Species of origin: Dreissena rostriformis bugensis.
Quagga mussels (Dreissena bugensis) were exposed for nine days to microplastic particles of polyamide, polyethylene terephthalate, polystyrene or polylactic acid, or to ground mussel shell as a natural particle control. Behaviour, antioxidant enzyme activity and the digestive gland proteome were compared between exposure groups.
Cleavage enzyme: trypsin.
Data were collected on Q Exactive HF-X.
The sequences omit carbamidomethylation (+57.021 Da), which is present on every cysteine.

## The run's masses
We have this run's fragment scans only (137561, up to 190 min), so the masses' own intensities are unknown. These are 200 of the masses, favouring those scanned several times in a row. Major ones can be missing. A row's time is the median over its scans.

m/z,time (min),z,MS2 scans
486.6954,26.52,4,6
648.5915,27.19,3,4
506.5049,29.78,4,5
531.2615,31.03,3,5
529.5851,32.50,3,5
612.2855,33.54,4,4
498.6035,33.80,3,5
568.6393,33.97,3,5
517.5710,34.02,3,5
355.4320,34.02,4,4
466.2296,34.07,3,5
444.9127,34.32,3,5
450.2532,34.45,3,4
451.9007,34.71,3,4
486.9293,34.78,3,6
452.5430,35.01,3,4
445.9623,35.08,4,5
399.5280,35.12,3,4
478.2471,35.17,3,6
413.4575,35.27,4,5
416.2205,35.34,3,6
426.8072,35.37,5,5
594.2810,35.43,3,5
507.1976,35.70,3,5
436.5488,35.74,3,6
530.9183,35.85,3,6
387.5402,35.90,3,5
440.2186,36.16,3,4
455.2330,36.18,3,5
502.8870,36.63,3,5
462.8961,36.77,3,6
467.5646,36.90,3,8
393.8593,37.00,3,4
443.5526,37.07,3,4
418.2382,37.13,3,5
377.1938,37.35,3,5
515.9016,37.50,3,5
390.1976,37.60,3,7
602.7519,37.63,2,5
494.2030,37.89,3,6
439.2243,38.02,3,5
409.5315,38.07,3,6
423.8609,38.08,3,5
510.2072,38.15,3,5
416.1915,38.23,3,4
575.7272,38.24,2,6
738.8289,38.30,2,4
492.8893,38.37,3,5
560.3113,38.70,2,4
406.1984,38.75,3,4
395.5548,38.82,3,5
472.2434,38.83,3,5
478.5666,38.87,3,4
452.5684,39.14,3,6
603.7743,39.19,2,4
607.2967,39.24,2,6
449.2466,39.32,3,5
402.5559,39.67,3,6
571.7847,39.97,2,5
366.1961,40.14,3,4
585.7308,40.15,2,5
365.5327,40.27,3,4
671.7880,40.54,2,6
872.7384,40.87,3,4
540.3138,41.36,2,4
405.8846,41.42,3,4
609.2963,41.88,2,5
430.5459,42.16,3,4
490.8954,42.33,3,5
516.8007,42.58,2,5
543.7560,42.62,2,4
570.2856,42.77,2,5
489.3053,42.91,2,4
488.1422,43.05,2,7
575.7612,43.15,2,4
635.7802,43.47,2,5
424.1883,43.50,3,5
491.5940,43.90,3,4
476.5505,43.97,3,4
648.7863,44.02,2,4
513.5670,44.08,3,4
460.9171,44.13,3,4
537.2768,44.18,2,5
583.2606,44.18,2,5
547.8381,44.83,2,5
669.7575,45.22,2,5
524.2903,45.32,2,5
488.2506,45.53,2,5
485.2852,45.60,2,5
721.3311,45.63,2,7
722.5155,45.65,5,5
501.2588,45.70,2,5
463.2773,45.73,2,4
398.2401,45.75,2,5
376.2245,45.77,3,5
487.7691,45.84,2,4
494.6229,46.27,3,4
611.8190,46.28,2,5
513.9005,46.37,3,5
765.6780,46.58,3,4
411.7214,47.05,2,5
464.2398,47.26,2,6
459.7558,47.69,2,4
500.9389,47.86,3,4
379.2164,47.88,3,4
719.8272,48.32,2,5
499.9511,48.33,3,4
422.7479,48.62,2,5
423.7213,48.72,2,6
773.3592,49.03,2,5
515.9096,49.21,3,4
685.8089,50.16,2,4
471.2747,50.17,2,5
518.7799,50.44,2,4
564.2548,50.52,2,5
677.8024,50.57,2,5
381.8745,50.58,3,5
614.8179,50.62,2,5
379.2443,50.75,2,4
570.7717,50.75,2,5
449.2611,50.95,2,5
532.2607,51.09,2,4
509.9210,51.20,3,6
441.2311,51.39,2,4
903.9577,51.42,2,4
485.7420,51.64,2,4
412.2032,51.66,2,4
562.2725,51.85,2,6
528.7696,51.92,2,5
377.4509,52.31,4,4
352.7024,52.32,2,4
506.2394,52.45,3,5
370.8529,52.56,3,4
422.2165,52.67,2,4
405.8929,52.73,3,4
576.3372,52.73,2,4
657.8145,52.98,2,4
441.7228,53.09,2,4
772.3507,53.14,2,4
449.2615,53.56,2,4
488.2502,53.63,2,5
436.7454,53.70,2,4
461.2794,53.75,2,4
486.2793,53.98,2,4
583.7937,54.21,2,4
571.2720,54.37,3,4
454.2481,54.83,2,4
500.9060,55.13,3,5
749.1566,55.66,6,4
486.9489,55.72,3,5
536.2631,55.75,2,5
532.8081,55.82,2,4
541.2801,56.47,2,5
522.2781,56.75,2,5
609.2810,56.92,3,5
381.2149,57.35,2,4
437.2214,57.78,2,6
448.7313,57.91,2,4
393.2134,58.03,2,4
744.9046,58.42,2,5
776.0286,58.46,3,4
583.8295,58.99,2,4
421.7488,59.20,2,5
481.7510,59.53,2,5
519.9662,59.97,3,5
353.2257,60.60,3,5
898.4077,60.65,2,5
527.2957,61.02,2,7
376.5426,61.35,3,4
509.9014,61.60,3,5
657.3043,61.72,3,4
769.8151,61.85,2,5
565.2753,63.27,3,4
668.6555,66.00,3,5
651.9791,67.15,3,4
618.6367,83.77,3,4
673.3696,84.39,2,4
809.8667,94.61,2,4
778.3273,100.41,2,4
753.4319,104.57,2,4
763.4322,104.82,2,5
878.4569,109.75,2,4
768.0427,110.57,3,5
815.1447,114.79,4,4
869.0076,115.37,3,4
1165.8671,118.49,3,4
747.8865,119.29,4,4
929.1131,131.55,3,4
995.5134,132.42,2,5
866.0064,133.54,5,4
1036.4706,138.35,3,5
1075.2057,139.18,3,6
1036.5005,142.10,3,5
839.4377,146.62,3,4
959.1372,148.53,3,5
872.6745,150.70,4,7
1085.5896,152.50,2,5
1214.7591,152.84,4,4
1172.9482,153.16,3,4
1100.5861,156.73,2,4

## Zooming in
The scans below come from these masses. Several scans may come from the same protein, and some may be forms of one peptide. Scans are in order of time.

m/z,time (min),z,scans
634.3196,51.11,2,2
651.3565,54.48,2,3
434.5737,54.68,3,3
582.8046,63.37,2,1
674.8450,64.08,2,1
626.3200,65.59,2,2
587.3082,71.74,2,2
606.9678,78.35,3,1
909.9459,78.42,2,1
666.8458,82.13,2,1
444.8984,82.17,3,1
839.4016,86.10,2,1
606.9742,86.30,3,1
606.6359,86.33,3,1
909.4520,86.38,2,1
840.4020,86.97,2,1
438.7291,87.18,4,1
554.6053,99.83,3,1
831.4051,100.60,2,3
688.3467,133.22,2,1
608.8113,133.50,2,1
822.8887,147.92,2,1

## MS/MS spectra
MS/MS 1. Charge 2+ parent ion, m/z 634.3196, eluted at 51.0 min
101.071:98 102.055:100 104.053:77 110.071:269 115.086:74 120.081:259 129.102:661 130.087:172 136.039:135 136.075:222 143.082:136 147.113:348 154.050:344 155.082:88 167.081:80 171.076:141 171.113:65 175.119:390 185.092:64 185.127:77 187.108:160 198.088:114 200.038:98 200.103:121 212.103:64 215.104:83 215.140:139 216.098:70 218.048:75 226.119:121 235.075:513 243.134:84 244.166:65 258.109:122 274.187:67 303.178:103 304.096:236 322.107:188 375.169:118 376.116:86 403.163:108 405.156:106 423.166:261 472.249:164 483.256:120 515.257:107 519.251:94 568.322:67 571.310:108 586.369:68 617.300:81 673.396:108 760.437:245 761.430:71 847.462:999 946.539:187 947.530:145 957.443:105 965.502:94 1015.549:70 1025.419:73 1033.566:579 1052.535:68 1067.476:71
Proposed sequence: SM(ox)SVSSSVNVVR
Assignment confidence: 99%
Protein: Paramyosin (DPMN_112278, A0A9D4QQI0, Dreissena polymorpha)
Explained peaks:
immonium M	104.05
b2-CH4SO	171.08
y1	175.12
b2	235.08
b3-CH4SO	258.11
y2	274.19
b3-H2O	304.10
b3	322.11
b4-H2O	403.16
y5	586.37
y6	673.40
y7	760.44
y8	847.46
y9	946.54
y10-H2O	1015.55
y10	1033.57

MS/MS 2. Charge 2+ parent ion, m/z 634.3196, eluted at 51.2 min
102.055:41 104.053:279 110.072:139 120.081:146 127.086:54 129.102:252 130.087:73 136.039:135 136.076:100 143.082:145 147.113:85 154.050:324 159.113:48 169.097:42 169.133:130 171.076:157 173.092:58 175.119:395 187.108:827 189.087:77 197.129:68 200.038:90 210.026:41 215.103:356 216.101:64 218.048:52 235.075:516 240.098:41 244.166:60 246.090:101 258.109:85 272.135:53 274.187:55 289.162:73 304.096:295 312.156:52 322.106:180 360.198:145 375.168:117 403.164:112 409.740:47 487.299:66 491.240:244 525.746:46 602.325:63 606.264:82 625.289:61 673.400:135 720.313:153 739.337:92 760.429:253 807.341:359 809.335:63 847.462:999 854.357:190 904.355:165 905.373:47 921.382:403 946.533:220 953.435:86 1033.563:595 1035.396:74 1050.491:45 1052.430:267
Same precursor as scan 1 and at about the same time. The peaks in common include scan 1's b3, y1, y2, y6, y7, y8, y9 and y10.
Proposed sequence: SM(ox)SVSSSVNVVR
Assignment confidence: 99%
Protein: Paramyosin (DPMN_112278, A0A9D4QQI0, Dreissena polymorpha)
Explained peaks:
immonium M	104.05
b2-CH4SO	171.08
y1	175.12
b2	235.08
b3-CH4SO	258.11
y2	274.19
b3-H2O	304.10
b3	322.11
b4-H2O	403.16
y4	487.30
y6	673.40
y7	760.43
y8	847.46
y9	946.53
y10	1033.56

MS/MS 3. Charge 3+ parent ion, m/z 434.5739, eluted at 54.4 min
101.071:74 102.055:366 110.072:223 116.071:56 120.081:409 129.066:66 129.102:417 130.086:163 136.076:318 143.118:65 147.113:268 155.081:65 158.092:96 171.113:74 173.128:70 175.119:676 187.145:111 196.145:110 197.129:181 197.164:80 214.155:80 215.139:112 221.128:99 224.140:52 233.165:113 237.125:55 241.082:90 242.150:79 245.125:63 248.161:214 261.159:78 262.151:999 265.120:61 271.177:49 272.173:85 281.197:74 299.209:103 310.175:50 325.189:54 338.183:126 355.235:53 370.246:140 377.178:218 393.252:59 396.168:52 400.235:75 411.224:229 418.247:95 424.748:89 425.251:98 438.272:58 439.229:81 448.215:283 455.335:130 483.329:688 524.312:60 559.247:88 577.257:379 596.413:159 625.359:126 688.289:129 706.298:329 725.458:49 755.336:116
Proposed sequence: KAVALIEEADSR
Assignment confidence: 99%
Protein: Paramyosin (DPMN_112278, A0A9D4QQI0, Dreissena polymorpha)
Explained peaks:
immonium E	102.06
internal-AV-CO	143.12
y1-NH3	158.09
internal-AV	171.11
y1	175.12
b5-H2O²⁺	233.17
internal-AVA	242.15
y2-NH3	245.13
y2	262.15
b3-H2O	281.20
b3	299.21
internal-AVAL	355.24
b4	370.25
y3	377.18
y4	448.22
a5	455.34
b5	483.33
y5-H2O	559.25
y5	577.26
b6	596.41
y6-H2O	688.29
y6	706.30
b7	725.46

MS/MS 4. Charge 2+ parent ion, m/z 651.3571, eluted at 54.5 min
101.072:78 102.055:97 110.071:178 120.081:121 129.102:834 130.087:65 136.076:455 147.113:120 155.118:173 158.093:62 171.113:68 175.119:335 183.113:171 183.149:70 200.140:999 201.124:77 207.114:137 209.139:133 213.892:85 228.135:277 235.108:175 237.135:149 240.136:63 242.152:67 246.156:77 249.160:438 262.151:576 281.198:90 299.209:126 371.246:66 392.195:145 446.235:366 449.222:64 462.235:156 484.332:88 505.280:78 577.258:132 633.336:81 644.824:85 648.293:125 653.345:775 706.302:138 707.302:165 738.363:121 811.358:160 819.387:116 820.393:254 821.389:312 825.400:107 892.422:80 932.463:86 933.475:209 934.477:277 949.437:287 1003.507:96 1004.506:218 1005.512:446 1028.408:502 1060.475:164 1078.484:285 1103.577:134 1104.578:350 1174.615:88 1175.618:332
Same neutral mass as scan 3, at another charge and at about the same time. Shared peaks include that scan's b3, y1, y2, y5 and y6.
Proposed sequence: KAVALIEEADSR
Assignment confidence: 99%
Protein: Paramyosin (DPMN_112278, A0A9D4QQI0, Dreissena polymorpha)
Explained peaks:
immonium E	102.06
y1-NH3	158.09
y1	175.12
b2-NH3	183.11
b2	200.14
internal-AVA	242.15
y2	262.15
b3-H2O	281.20
b3	299.21
y5	577.26
y6	706.30
y7	819.39
y8	932.46
y9	1003.51

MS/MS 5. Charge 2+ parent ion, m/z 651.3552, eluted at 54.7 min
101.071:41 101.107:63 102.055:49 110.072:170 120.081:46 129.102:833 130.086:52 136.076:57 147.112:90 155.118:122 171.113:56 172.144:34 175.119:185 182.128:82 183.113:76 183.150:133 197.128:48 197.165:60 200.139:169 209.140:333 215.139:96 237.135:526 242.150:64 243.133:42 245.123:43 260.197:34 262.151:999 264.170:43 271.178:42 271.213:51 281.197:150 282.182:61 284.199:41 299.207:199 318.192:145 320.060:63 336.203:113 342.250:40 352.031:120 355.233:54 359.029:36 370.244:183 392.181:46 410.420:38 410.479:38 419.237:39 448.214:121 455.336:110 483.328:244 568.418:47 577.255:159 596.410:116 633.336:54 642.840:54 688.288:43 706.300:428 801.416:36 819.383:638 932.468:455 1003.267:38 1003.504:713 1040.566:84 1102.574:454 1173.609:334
The same precursor as scan 4 and at about the same time. The peaks in common include that scan's b3, y1, y2, y5, y6, y7, y8 and y9.
Proposed sequence: KAVALIEEADSR
Assignment confidence: 99%
Protein: Paramyosin (DPMN_112278, A0A9D4QQI0, Dreissena polymorpha)
Explained peaks:
a1	101.11
immonium E	102.06
internal-AV	171.11
a2	172.14
y1	175.12
b2-H2O	182.13
b2-NH3	183.11
b2	200.14
internal-IE-CO	215.14
internal-AVA	242.15
internal-IE	243.13
y2-NH3	245.12
y2	262.15
a3	271.21
b3-H2O	281.20
b3-NH3	282.18
internal-VAL	284.20
b3	299.21
a4	342.25
internal-AVAL	355.23
b4	370.24
b8-NH3²⁺	419.24
y4	448.21
a5	455.34
b5	483.33
a6	568.42
y5	577.26
b6	596.41
precursor-NH3²⁺	642.84
y6-H2O	688.29
y6	706.30
y7	819.38
y8	932.47
y9	1003.50
b10	1040.57
y10	1102.57
y11	1173.61

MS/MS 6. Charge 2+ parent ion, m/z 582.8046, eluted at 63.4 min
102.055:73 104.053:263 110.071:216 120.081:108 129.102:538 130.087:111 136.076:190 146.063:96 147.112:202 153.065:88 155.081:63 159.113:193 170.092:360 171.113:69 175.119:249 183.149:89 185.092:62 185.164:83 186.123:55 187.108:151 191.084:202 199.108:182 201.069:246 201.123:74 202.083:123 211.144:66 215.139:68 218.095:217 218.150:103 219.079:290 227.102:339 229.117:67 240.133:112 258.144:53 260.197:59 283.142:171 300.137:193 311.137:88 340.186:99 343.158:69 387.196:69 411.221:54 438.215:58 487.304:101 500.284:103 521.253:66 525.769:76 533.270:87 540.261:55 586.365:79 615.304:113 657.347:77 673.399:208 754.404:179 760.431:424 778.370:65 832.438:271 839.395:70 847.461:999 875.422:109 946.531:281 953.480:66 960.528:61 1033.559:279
Against scan 1, the neutral mass is about 103.03 Da lighter. The peaks in common include that scan's y1, y5, y6, y7, y8, y9 and y10. Moved by the same mass: that scan's b3 to 219.08 (b2 here).
Proposed sequence: MSVSSSVNVVR
Assignment confidence: 99%
Protein: Paramyosin (DPMN_112278, A0A9D4QQI0, Dreissena polymorpha)
Explained peaks:
immonium M	104.05
y1	175.12
a2	191.08
b2-H2O	201.07
b2	219.08
b3-H2O	300.14
y4	487.30
y5	586.37
y6	673.40
y7	760.43
y8	847.46
y9	946.53
y10	1033.56

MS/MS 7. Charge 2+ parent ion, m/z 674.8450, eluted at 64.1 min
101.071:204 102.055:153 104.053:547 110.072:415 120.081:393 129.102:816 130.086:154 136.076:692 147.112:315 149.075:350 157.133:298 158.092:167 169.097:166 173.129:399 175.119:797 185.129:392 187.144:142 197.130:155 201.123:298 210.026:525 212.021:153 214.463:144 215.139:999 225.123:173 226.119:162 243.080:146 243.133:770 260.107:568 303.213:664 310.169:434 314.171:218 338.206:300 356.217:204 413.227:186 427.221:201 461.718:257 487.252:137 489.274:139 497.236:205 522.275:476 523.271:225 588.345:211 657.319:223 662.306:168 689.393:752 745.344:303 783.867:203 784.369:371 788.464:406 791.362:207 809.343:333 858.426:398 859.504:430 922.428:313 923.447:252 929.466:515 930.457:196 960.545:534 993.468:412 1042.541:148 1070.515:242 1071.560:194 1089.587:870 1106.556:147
Proposed sequence: ELLALM(ox)EDDKR
Assignment confidence: 99%
Protein: Paramyosin (DPMN_112278, A0A9D4QQI0, Dreissena polymorpha)
Explained peaks:
a1	102.06
immonium M	104.05
y1-NH3	158.09
y1	175.12
a2	215.14
b2-H2O	225.12
b2	243.13
y2	303.21
b3-H2O	338.21
b3	356.22
y7²⁺	461.72
y8²⁺	497.24
y5	662.31
y6-CH4SO	745.34
y6	809.34
y7-CH4SO	858.43
y7	922.43
y8-CH4SO	929.47
y8	993.47
y9	1106.56

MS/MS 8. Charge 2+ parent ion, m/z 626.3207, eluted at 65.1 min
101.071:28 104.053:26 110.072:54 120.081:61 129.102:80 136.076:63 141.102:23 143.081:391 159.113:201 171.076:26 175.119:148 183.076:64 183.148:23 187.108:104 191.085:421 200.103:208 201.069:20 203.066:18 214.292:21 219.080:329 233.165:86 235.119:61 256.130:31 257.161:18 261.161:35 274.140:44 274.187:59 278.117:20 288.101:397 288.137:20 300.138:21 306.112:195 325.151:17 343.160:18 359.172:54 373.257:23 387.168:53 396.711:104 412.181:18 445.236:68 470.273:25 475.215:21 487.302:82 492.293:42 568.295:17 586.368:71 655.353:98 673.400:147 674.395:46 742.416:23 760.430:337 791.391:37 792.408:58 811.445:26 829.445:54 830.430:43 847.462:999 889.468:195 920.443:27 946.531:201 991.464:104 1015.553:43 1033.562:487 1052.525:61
Relative to scan 1, the neutral mass is about 16.00 Da lighter. Shared peaks include that scan's y1, y2, y5, y6, y7, y8, y9 and y10. Moved by the same mass: scan 1's b2 to 219.08, b3 to 306.11.
Proposed sequence: SMSVSSSVNVVR
Assignment confidence: 99%
Protein: Paramyosin (DPMN_112278, A0A9D4QQI0, Dreissena polymorpha)
Explained peaks:
immonium M	104.05
internal-SV-CO	159.11
y1	175.12
internal-SV	187.11
a2	191.09
b2-H2O	201.07
b2	219.08
internal-SVS-H2O	256.13
y2-NH3	257.16
internal-SVS	274.14
y2	274.19
a3	278.12
b3-H2O	288.10
b3	306.11
y3	373.26
b4-H2O	387.17
y4-NH3	470.27
y4	487.30
y5	586.37
y6	673.40
y7-H2O	742.42
y7	760.43
y8-H2O	829.45
y8-NH3	830.43
y8	847.46
y9	946.53
y10-H2O	1015.55
y10	1033.56

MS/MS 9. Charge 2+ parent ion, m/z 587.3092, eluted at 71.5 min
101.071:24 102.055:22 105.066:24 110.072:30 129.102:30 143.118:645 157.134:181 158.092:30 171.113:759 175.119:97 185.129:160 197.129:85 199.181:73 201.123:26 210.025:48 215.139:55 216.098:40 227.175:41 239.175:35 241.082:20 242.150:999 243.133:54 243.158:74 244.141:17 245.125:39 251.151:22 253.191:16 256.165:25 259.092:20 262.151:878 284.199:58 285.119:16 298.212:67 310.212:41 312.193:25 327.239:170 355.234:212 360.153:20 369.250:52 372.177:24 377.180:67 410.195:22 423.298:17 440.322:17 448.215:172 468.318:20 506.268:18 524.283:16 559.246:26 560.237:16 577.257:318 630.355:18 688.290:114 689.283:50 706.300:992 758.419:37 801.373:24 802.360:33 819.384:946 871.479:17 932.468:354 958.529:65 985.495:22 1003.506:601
Against scan 5, this peptide measures about 128.09 Da lighter. The peaks in common include scan 5's y1, y2, y4, y5, y6, y7, y8 and y9. Moved by the same mass: scan 5's b3 to 171.11 (b2 here), b4 to 242.15 (b3 here), b5 to 355.23 (b4 here), b6 to 468.32 (b5 here).
Proposed sequence: AVALIEEADSR
Assignment confidence: 99%
Protein: Paramyosin (DPMN_112278, A0A9D4QQI0, Dreissena polymorpha)
Explained peaks:
immonium E	102.06
a2	143.12
internal-AL-CO	157.13
y1-NH3	158.09
b2	171.11
y1	175.12
internal-AL	185.13
internal-LI-CO	199.18
internal-IE-CO	215.14
internal-LI	227.18
internal-EE-H2O	241.08
b3	242.15
internal-IE	243.13
y2-H2O	244.14
y2-NH3	245.13
internal-EE	259.09
y2	262.15
internal-VAL	284.20
internal-ALI	298.21
a4	327.24
b4	355.23
y3-NH3	360.15
internal-IEE	372.18
y3	377.18
y7²⁺	410.20
a5	440.32
y4	448.22
b5	468.32
y5-H2O	559.25
y5-NH3	560.24
y5	577.26
y6-H2O	688.29
y6	706.30
y7-H2O	801.37
y7-NH3	802.36
y7	819.38
y8	932.47
y9-H2O	985.50
y9	1003.51

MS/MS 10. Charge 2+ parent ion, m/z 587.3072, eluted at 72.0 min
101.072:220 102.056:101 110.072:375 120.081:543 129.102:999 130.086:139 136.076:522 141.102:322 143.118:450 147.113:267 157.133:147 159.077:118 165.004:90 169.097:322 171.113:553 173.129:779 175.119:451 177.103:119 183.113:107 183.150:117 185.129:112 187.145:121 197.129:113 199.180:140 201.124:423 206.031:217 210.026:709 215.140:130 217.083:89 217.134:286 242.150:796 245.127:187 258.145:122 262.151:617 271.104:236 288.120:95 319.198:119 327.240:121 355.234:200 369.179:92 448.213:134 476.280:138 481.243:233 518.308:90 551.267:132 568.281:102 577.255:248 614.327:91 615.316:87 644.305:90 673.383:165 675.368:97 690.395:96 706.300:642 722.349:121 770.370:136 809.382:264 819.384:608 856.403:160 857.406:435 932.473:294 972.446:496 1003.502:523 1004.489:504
The same precursor as scan 9 and at about the same time. The peaks in common include scan 9's y1, y2, y4, y5, y6, y7, y8 and y9.
Proposed sequence: AVALIEEADSR
Assignment confidence: 99%
Protein: Paramyosin (DPMN_112278, A0A9D4QQI0, Dreissena polymorpha)
Explained peaks:
immonium E	102.06
a2	143.12
b2	171.11
y1	175.12
b3	242.15
y2-NH3	245.13
y2	262.15
a4	327.24
b4	355.23
y4	448.21
y5	577.26
y6	706.30
y7	819.38
y8	932.47
y9	1003.50

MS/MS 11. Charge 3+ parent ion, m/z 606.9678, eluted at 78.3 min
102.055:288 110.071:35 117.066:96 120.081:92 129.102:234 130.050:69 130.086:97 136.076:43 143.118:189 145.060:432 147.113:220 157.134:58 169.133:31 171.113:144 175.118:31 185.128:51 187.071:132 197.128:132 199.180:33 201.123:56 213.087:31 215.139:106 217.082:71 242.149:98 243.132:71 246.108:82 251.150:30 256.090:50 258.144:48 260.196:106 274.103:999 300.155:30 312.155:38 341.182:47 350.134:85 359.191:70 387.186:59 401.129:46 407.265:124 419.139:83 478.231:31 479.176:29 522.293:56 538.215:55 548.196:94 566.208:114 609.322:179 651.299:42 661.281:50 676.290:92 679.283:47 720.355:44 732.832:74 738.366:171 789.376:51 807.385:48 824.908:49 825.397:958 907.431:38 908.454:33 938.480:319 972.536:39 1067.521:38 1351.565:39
Relative to scan 9, the neutral mass is about 645.28 Da heavier. Shared peaks include scan 9's b2 and b3. Moved by the same mass, divided by the ion's charge: scan 9's y2 to 907.43 (y8 here), y6 to 1351.57 (y12 here), y7²⁺ to 732.83 (y13²⁺ here).
Proposed sequence: AVALIEEADSRADMAEK
Assignment confidence: 90%
Protein: Paramyosin (DPMN_112278, A0A9D4QQI0, Dreissena polymorpha)
Explained peaks:
immonium E	102.06
y1-H2O	129.10
y1-NH3	130.09
a2	143.12
y1	147.11
b2	171.11
b3	242.15
y2-H2O	258.14
y4	478.23
y12²⁺	676.29
y13²⁺	732.83
y14²⁺	789.38
y8	907.43
y12	1351.57

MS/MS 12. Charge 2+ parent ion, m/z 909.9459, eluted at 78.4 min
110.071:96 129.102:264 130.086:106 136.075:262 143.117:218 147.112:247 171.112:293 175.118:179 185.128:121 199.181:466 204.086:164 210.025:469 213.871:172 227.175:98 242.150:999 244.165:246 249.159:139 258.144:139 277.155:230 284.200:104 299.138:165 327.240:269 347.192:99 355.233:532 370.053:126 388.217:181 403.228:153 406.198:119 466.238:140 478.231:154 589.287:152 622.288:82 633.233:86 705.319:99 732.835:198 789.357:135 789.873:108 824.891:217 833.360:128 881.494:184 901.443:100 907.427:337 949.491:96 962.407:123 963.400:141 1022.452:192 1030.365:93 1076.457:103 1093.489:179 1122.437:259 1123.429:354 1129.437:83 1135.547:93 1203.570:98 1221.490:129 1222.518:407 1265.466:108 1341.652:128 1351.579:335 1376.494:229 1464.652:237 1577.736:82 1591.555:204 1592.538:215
The same neutral mass as scan 11, in a different charge state and at about the same time. Recurring here: that scan's b2, b3, y1, y4, y8, y12 and y13²⁺.
Proposed sequence: AVALIEEADSRADMAEK
Assignment confidence: 99%
Protein: Paramyosin (DPMN_112278, A0A9D4QQI0, Dreissena polymorpha)
Explained peaks:
y1-H2O	129.10
y1-NH3	130.09
a2	143.12
y1	147.11
b2	171.11
internal-AL	185.13
internal-LI-CO	199.18
internal-LI	227.18
b3	242.15
y2-H2O	258.14
a4	327.24
y3	347.19
b4	355.23
y4	478.23
y13²⁺	732.84
y15²⁺	824.89
precursor-NH3²⁺	901.44
y8	907.43
y9	1022.45
y10-NH3	1076.46
y10	1093.49
y11	1222.52
b13	1341.65
y12	1351.58
y13	1464.65
y14	1577.74

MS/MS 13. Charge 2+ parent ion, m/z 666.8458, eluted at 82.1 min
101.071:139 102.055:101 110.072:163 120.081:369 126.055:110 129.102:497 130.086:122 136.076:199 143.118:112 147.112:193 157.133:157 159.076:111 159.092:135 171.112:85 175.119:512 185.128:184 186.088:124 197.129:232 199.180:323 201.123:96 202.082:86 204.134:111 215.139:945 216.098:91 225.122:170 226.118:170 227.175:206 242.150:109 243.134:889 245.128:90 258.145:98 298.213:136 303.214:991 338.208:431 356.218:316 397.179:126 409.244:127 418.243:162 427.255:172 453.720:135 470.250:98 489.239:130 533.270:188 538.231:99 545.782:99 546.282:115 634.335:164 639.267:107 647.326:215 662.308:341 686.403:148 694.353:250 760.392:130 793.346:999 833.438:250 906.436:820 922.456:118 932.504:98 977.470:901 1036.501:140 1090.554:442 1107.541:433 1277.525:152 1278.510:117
Compared with scan 7, this peptide measures about 16.00 Da lighter. Shared peaks include scan 7's b2, b3, y1, y2 and y5. Moved by the same mass, divided by the ion's charge: scan 7's y6 to 793.35, y7 to 906.44, y7²⁺ to 453.72, y8 to 977.47, y8²⁺ to 489.24.
Proposed sequence: ELLALMEDDKR
Assignment confidence: 99%
Protein: Paramyosin (DPMN_112278, A0A9D4QQI0, Dreissena polymorpha)
Explained peaks:
a1	102.06
internal-LA-CO	157.13
y1	175.12
internal-LA	185.13
internal-LL-CO	199.18
a2	215.14
b2-H2O	225.12
internal-LL	227.18
b2	243.13
internal-LLA	298.21
y2	303.21
b3-H2O	338.21
b3	356.22
y6²⁺	397.18
b4-H2O	409.24
y3	418.24
b4	427.26
y7²⁺	453.72
y8²⁺	489.24
y4	533.27
y9²⁺	545.78
y9²⁺ 13C	546.28
y5	662.31
y6	793.35
y7	906.44
y8	977.47
y9	1090.55

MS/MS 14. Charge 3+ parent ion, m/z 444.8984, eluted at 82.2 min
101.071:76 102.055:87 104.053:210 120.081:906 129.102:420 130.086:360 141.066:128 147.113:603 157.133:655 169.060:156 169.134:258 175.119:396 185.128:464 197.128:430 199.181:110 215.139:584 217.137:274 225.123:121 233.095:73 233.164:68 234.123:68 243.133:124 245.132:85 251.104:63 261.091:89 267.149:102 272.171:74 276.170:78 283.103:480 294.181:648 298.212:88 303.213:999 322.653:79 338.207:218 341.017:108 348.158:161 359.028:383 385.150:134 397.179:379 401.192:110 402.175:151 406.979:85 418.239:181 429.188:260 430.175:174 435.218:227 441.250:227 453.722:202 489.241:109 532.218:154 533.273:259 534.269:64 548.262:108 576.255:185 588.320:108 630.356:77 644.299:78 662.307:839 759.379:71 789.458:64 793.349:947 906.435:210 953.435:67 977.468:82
The same neutral mass as scan 13, in a different charge state and at about the same time. The peaks in common include that scan's y4, y5, y6, y6²⁺, y7, y7²⁺, y8 and y8²⁺.
Proposed sequence: ELLALMEDDKR
Assignment confidence: 99%
Protein: Paramyosin (DPMN_112278, A0A9D4QQI0, Dreissena polymorpha)
Explained peaks:
a1	102.06
immonium M	104.05
y1	175.12
a2	215.14
b2-H2O	225.12
b2	243.13
internal-LLA	298.21
y2	303.21
y5-H2O²⁺	322.65
b3-H2O	338.21
y6²⁺	397.18
y3	418.24
y7²⁺	453.72
y8²⁺	489.24
y4	533.27
y5-H2O	644.30
y5	662.31
y6	793.35
y7	906.44
y8	977.47

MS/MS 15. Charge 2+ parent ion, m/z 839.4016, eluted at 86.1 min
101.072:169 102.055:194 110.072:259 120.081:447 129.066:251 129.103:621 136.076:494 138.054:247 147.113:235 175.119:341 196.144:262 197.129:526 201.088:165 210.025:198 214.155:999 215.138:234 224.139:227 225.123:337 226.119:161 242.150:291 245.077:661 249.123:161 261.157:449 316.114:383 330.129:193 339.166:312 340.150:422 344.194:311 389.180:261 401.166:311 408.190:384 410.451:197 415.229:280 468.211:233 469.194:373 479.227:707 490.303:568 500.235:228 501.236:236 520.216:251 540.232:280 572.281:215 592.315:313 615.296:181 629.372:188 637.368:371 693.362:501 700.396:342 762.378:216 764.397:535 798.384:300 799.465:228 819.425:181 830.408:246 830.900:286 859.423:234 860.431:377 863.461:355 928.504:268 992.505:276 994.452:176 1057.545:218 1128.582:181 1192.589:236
Proposed sequence: QIDEAEEVATIAM(ox)NK
Assignment confidence: 99%
Protein: Paramyosin (DPMN_112278, A0A9D4QQI0, Dreissena polymorpha)
Explained peaks:
a1	101.07
immonium E	102.06
y1-H2O	129.10
y1	147.11
internal-TI-H2O	197.13
internal-EA	201.09
a2	214.16
internal-TI	215.14
b2-H2O	224.14
b2-NH3	225.12
b2	242.15
internal-DE	245.08
y2	261.16
internal-DEA	316.11
internal-EAE	330.13
b3-H2O	339.17
b3-NH3	340.15
y3-CH4SO	344.19
y3	408.19
y4-CH4SO	415.23
b4-H2O	468.21
b4-NH3	469.19
y4	479.23
b5-NH3	540.23
y5	592.32
y6	693.36
y7-CH4SO	700.40
y7	764.40
y8-CH4SO	799.47
precursor-H2O²⁺	830.41
precursor-NH3²⁺	830.90
y8	863.46
y9-CH4SO	928.50
y9	992.51
y11	1192.59

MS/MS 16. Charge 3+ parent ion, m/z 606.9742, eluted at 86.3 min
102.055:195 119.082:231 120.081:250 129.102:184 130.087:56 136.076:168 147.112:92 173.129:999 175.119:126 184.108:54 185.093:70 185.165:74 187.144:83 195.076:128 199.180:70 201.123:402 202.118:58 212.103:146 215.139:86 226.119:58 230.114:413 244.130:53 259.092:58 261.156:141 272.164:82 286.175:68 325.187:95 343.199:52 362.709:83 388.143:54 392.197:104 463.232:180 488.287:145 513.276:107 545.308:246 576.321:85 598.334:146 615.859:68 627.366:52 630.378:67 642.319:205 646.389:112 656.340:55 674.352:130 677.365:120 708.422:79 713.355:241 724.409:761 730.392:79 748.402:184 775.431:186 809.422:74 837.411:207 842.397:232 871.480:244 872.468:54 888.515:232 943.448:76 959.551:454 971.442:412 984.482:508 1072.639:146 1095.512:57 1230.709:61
Proposed sequence: RQIDEAEEVATIAMNK isolated at M+1
Assignment confidence: 99%
Protein: Paramyosin (DPMN_112278, A0A9D4QQI0, Dreissena polymorpha)
Explained peaks:
immonium E	102.06
y1-H2O	129.10
y1-NH3	130.09
y1	147.11
y2-NH3	244.13
y2	261.16
internal-ATI	286.18
y3	392.20
y4	463.23
b4	513.28
y5	576.32
b5	642.32
y6	677.37
b6	713.36
y7-H2O	730.39
y7	748.40
b7	842.40
a8	943.45
b8	971.44

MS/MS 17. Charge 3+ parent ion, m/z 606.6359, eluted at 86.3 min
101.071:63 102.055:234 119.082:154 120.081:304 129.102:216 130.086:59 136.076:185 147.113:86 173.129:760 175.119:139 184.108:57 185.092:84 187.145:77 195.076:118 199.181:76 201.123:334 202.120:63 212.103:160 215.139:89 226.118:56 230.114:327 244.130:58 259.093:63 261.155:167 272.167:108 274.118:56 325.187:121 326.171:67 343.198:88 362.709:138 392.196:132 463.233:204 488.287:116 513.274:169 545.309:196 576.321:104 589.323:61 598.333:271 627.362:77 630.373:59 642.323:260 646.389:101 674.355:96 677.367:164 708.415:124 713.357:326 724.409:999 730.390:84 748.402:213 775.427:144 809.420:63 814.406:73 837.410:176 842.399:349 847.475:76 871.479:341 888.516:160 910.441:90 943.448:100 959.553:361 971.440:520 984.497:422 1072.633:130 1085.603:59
Proposed sequence: RQIDEAEEVATIAMNK
Assignment confidence: 90%
Protein: Paramyosin (DPMN_112278, A0A9D4QQI0, Dreissena polymorpha)
Explained peaks:
immonium Q	101.07
immonium E	102.06
y1-H2O	129.10
y1-NH3	130.09
y1	147.11
y2-NH3	244.13
y2	261.16
y3	392.20
y4	463.23
b4	513.27
y5	576.32
b5	642.32
y6	677.37
b6	713.36
y7-H2O	730.39
y7	748.40
a7	814.41
b7	842.40
y8	847.48
a8	943.45
b8	971.44
Probably mixed in: QTLFPNQLPR [z=2] - y1 175.12, b2 230.11, b3 343.20, y6 724.41, y7 871.48, y9 1085.60

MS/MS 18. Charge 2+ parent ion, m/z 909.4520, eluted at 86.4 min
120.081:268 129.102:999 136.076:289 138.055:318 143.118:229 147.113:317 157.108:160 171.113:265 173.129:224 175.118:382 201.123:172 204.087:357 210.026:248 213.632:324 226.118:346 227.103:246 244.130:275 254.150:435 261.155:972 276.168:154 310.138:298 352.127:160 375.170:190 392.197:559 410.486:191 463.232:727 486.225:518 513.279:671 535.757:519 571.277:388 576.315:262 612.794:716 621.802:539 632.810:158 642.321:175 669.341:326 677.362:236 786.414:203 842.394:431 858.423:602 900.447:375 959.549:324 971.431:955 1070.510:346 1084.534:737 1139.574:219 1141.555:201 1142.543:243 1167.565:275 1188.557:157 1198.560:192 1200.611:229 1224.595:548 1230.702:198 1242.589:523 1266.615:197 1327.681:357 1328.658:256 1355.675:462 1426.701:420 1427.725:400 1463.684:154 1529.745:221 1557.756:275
The same neutral mass as scan 17, in a different charge state and at about the same time. The peaks in common include scan 17's b7, b8, y1, y2, y3, y4, y5 and y6.
Proposed sequence: RQIDEAEEVATIAMNK
Assignment confidence: 99%
Protein: Paramyosin (DPMN_112278, A0A9D4QQI0, Dreissena polymorpha)
Explained peaks:
y1-H2O	129.10
internal-VA-CO	143.12
y1	147.11
internal-VA	171.11
y2-NH3	244.13
y2	261.16
y3-NH3	375.17
y3	392.20
y4	463.23
b8²⁺	486.23
b4	513.28
b9²⁺	535.76
b10²⁺	571.28
y5	576.32
b11-H2O²⁺	612.79
b11²⁺	621.80
b5	642.32
b12-H2O²⁺	669.34
y6	677.36
b7	842.39
precursor-H2O²⁺	900.45
b8	971.43
b9	1070.51
b10	1141.56
b11-H2O	1224.60
b11	1242.59
a12	1327.68
b12	1355.68
b13	1426.70
b14	1557.76

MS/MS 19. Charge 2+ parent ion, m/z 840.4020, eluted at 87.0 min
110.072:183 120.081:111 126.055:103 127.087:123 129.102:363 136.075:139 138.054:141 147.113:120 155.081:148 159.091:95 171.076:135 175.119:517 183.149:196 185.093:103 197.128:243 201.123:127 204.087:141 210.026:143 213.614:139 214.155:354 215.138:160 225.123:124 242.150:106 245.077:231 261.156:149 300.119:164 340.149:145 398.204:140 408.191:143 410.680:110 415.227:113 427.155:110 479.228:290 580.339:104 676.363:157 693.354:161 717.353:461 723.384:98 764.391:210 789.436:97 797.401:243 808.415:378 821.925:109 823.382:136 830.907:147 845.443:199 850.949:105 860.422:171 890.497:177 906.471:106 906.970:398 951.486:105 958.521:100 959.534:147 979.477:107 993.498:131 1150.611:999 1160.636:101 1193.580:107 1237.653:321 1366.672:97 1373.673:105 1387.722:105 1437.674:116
Proposed sequence: QIDEAEEVATIAM(ox)NK isolated at M+2
Assignment confidence: 95%
Close rivals: Q(deam)IDEAEEVATIAM(ox)NK isolated at M+1 [5%]
Protein: Paramyosin (DPMN_112278, A0A9D4QQI0, Dreissena polymorpha)
Explained peaks for the leading candidate:
y1-H2O	129.10
y1	147.11
a2	214.16
b2-NH3	225.12
b2	242.15
y2	261.16
b3-NH3	340.15
y3	408.19
y4-CH4SO	415.23
y4	479.23
y6	693.35
y7	764.39

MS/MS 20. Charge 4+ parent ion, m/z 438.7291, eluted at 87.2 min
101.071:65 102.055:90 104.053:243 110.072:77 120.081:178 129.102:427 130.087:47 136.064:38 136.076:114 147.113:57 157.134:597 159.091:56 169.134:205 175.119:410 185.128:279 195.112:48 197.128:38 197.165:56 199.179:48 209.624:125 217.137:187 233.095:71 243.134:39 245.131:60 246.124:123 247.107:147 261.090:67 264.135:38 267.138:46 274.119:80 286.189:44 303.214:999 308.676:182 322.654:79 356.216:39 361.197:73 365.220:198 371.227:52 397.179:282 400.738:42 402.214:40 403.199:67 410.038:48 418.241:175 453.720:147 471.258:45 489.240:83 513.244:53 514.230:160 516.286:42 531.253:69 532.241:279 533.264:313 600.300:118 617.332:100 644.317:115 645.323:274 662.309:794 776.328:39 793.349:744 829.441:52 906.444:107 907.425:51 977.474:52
Against scan 13, the neutral mass is about 419.21 Da heavier. Shared peaks include scan 13's y3, y4, y5, y6, y6²⁺, y7²⁺, y8 and y8²⁺.
Proposed sequence: QYKELLALMEDDKR
Assignment confidence: 99%
Protein: Paramyosin (DPMN_112278, A0A9D4QQI0, Dreissena polymorpha)
Explained peaks:
a1	101.07
immonium E	102.06
immonium M	104.05
immonium Y	136.08
internal-LA-CO	157.13
y1	175.12
internal-LA	185.13
y3²⁺	209.62
internal-LM-CO	217.14
internal-ME-CO	233.10
internal-EL	243.13
internal-LM	245.13
internal-ME	261.09
a2	264.14
y4²⁺	267.14
b2-H2O	274.12
y2-NH3	286.19
y2	303.21
y5-H2O²⁺	322.65
internal-ELL	356.22
internal-KEL	371.23
y6²⁺	397.18
b3-H2O	402.21
b3-NH3	403.20
y3	418.24
y7²⁺	453.72
y8²⁺	489.24
b4-H2O	531.25
b4-NH3	532.24
y4	533.26
b5-NH3	645.32
y5	662.31
y6-NH3	776.33
y6	793.35
b7-NH3	829.44
y8	977.47

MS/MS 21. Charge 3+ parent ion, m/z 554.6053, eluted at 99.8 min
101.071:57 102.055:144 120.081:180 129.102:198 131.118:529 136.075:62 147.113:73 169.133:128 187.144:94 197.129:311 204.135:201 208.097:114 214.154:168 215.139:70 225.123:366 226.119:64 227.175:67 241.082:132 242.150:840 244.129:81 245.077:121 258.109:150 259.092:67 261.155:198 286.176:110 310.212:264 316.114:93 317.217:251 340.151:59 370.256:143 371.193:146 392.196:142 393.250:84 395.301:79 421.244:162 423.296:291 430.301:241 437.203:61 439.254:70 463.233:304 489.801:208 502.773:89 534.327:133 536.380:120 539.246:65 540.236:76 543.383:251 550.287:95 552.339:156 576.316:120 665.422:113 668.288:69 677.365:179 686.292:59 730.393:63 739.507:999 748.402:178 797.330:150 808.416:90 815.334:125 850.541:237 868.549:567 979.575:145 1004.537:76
Relative to scan 15, the neutral mass is about 15.99 Da lighter. Recurring here: that scan's b2, y1 and y2. Moved by the same mass: scan 15's y3 to 392.20, y4 to 463.23, y5 to 576.32, y6 to 677.37, y7 to 748.40.
Proposed sequence: QIDEAEEVATIAMNK
Assignment confidence: 99%
Protein: Paramyosin (DPMN_112278, A0A9D4QQI0, Dreissena polymorpha)
Explained peaks:
a1	101.07
immonium E	102.06
y1-H2O	129.10
y1	147.11
a2	214.15
b2-NH3	225.12
b2	242.15
y2-NH3	244.13
y2	261.16
internal-ATI	286.18
internal-DEA	316.11
b3-NH3	340.15
y3	392.20
y4	463.23
b5-H2O	539.25
y5	576.32
b6-H2O	668.29
y6	677.37
b6	686.29
y7-H2O	730.39
y7	748.40
b7-H2O	797.33
b7	815.33

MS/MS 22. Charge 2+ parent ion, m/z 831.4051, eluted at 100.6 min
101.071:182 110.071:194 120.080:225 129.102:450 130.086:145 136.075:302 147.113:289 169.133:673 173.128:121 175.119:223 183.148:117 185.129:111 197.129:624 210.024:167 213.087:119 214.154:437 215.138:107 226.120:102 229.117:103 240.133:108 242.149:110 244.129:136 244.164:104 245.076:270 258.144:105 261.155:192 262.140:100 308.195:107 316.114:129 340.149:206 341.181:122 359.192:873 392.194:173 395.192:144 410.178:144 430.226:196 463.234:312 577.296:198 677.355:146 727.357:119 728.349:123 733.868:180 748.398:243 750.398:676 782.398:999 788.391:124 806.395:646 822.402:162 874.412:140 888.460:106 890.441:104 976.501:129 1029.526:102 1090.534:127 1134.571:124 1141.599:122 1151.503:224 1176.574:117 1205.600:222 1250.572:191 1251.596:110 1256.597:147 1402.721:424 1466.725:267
Same neutral mass as scan 21, in a different charge state. Recurring here: scan 21's b2, y1, y2, y3, y4, y6 and y7.
Proposed sequence: QIDEAEEVATIAMNK
Assignment confidence: 99%
Protein: Paramyosin (DPMN_112278, A0A9D4QQI0, Dreissena polymorpha)
Explained peaks:
a1	101.07
y1-H2O	129.10
y1-NH3	130.09
y1	147.11
a2	214.15
b2	242.15
y2-NH3	244.13
y2	261.16
internal-DEA	316.11
b3-NH3	340.15
y3	392.19
y4	463.23
y6	677.36
y7	748.40
precursor-H2O²⁺	822.40
y9	976.50
y11	1176.57

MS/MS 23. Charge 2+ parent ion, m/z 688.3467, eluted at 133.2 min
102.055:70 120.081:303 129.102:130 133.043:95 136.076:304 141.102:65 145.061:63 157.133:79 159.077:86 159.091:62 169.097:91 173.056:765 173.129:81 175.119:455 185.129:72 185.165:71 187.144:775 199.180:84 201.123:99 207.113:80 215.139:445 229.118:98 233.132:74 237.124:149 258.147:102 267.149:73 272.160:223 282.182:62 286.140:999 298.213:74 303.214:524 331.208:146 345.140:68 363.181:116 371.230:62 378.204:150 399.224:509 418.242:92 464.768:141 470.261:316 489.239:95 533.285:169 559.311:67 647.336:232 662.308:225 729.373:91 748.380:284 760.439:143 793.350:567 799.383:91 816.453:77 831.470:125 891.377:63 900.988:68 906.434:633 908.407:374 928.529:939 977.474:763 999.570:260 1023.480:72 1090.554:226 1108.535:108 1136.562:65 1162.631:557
Against scan 13, this peptide measures about 43.00 Da heavier. Shared peaks include that scan's y2, y3, y5, y6, y7, y8, y8²⁺ and y9. Moved by the same mass: scan 13's b2 to 286.14, b3 to 399.22, b4 to 470.26.
Proposed sequence: (carb)-ELLALMEDDKR
Assignment confidence: 90%
Protein: Paramyosin (DPMN_112278, A0A9D4QQI0, Dreissena polymorpha)
Explained peaks:
immonium E	102.06
a1	145.06
internal-LA-CO	157.13
b1	173.06
y1	175.12
internal-LA	185.13
a2	258.15
b2	286.14
internal-LLA	298.21
y2	303.21
a3	371.23
b3	399.22
y3	418.24
b4	470.26
y8²⁺	489.24
y5	662.31
y6	793.35
y7	906.43
y8	977.47
y9	1090.55

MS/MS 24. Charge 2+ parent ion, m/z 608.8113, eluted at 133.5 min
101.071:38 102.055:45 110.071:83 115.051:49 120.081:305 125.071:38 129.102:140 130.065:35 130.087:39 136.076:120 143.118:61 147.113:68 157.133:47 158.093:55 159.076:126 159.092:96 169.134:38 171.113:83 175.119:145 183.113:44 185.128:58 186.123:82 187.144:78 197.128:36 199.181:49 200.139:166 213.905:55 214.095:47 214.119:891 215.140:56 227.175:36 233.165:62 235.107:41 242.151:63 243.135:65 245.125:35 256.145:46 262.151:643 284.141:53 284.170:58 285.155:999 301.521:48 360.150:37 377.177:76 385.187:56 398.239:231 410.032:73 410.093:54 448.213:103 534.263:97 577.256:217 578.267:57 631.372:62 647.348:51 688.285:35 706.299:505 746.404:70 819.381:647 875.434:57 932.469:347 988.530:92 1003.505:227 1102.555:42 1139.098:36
Against scan 9, the neutral mass is about 43.00 Da heavier. The peaks in common include scan 9's y2, y3, y4, y5, y6, y7, y8 and y9. Moved by the same mass: that scan's b2 to 214.12, b3 to 285.16, b4 to 398.24.
Proposed sequence: (carb)-AVALIEEADSR
Assignment confidence: 90%
Protein: Paramyosin (DPMN_112278, A0A9D4QQI0, Dreissena polymorpha)
Explained peaks:
immonium E	102.06
b1	115.05
internal-VA-CO	143.12
internal-AL-CO	157.13
y1-NH3	158.09
internal-VA	171.11
y1	175.12
internal-AL	185.13
a2	186.12
internal-LI-CO	199.18
b2	214.12
internal-IE-CO	215.14
internal-LI	227.18
internal-IE	243.14
y2-NH3	245.13
y2	262.15
b3	285.16
y3-NH3	360.15
y3	377.18
b4	398.24
y4	448.21
y5	577.26
y6-H2O	688.29
y6	706.30
y7	819.38
y8	932.47
y9	1003.51

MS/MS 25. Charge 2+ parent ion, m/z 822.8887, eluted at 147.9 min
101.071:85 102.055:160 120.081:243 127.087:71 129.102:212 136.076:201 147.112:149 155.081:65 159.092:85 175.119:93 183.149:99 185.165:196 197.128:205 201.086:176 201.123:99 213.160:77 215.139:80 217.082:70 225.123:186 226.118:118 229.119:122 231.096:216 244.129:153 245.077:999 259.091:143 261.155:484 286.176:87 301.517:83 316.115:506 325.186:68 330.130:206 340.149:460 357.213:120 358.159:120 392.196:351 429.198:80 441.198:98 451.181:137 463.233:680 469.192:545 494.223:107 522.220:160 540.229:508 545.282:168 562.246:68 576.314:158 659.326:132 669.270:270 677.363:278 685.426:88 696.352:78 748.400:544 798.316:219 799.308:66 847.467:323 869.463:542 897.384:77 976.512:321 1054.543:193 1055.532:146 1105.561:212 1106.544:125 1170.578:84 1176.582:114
Relative to scan 21, this peptide measures about 17.03 Da lighter. Recurring here: scan 21's y1, y2, y3, y4, y5, y6 and y7. Moved by the same mass: that scan's b2 to 225.12, b6 to 669.27, b7 to 798.32.
Proposed sequence: (pyro)-QIDEAEEVATIAMNK
Assignment confidence: 99%
Protein: Paramyosin (DPMN_112278, A0A9D4QQI0, Dreissena polymorpha)
Explained peaks:
immonium Q	101.07
immonium E	102.06
y1-H2O	129.10
y1	147.11
a2	197.13
internal-EA	201.09
internal-ID-CO	201.12
internal-TI	215.14
internal-DE-CO	217.08
b2	225.12
internal-ID	229.12
internal-EE-CO	231.10
y2-NH3	244.13
internal-DE	245.08
internal-EE	259.09
y2	261.16
internal-ATI	286.18
internal-DEA	316.12
internal-EAE	330.13
b3	340.15
internal-ATIA	357.21
internal-IDE	358.16
y3	392.20
internal-IDEA	429.20
a4	441.20
b4-H2O	451.18
y4	463.23
b4	469.19
b5-H2O	522.22
b5	540.23
y5	576.31
b6	669.27
y6	677.36
y7	748.40
b7	798.32
y8	847.47
b8	897.38
y9	976.51
y10	1105.56
y11	1176.58

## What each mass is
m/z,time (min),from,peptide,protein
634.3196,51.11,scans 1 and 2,SM(ox)SVSSSVNVVR,Paramyosin (A0A9D4QQI0)
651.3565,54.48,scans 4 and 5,KAVALIEEADSR,Paramyosin (A0A9D4QQI0)
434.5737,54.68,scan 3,KAVALIEEADSR,Paramyosin (A0A9D4QQI0)
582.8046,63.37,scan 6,MSVSSSVNVVR,Paramyosin (A0A9D4QQI0)
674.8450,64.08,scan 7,ELLALM(ox)EDDKR,Paramyosin (A0A9D4QQI0)
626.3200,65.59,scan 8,SMSVSSSVNVVR,Paramyosin (A0A9D4QQI0)
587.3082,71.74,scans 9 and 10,AVALIEEADSR,Paramyosin (A0A9D4QQI0)
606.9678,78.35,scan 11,AVALIEEADSRADMAEK,Paramyosin (A0A9D4QQI0)
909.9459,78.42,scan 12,AVALIEEADSRADMAEK,Paramyosin (A0A9D4QQI0)
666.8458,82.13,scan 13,ELLALMEDDKR,Paramyosin (A0A9D4QQI0)
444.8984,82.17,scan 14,ELLALMEDDKR,Paramyosin (A0A9D4QQI0)
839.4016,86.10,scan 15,QIDEAEEVATIAM(ox)NK,Paramyosin (A0A9D4QQI0)
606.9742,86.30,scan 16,RQIDEAEEVATIAMNK isolated at M+1,Paramyosin (A0A9D4QQI0)
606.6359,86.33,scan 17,RQIDEAEEVATIAMNK,Paramyosin (A0A9D4QQI0)
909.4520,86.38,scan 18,RQIDEAEEVATIAMNK,Paramyosin (A0A9D4QQI0)
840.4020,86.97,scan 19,QIDEAEEVATIAM(ox)NK isolated at M+2,Paramyosin (A0A9D4QQI0)
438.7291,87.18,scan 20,QYKELLALMEDDKR,Paramyosin (A0A9D4QQI0)
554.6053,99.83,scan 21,QIDEAEEVATIAMNK,Paramyosin (A0A9D4QQI0)
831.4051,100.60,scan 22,QIDEAEEVATIAMNK,Paramyosin (A0A9D4QQI0)
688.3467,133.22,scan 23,(carb)-ELLALMEDDKR,Paramyosin (A0A9D4QQI0)
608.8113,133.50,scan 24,(carb)-AVALIEEADSR,Paramyosin (A0A9D4QQI0)
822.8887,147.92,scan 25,(pyro)-QIDEAEEVATIAMNK,Paramyosin (A0A9D4QQI0)

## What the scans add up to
- Scans 1, 2, 3, 4, 5, 6, 7, 8, 9, 10, 11, 12, 13, 14, 15, 16, 17, 18, 19, 20, 21, 22, 23, 24 and 25: 9 peptides of Paramyosin (DPMN_112278, A0A9D4QQI0, Dreissena polymorpha). These scans cover residues 769-782, 803-818, 821-838 and 848-859 of its 868 residues.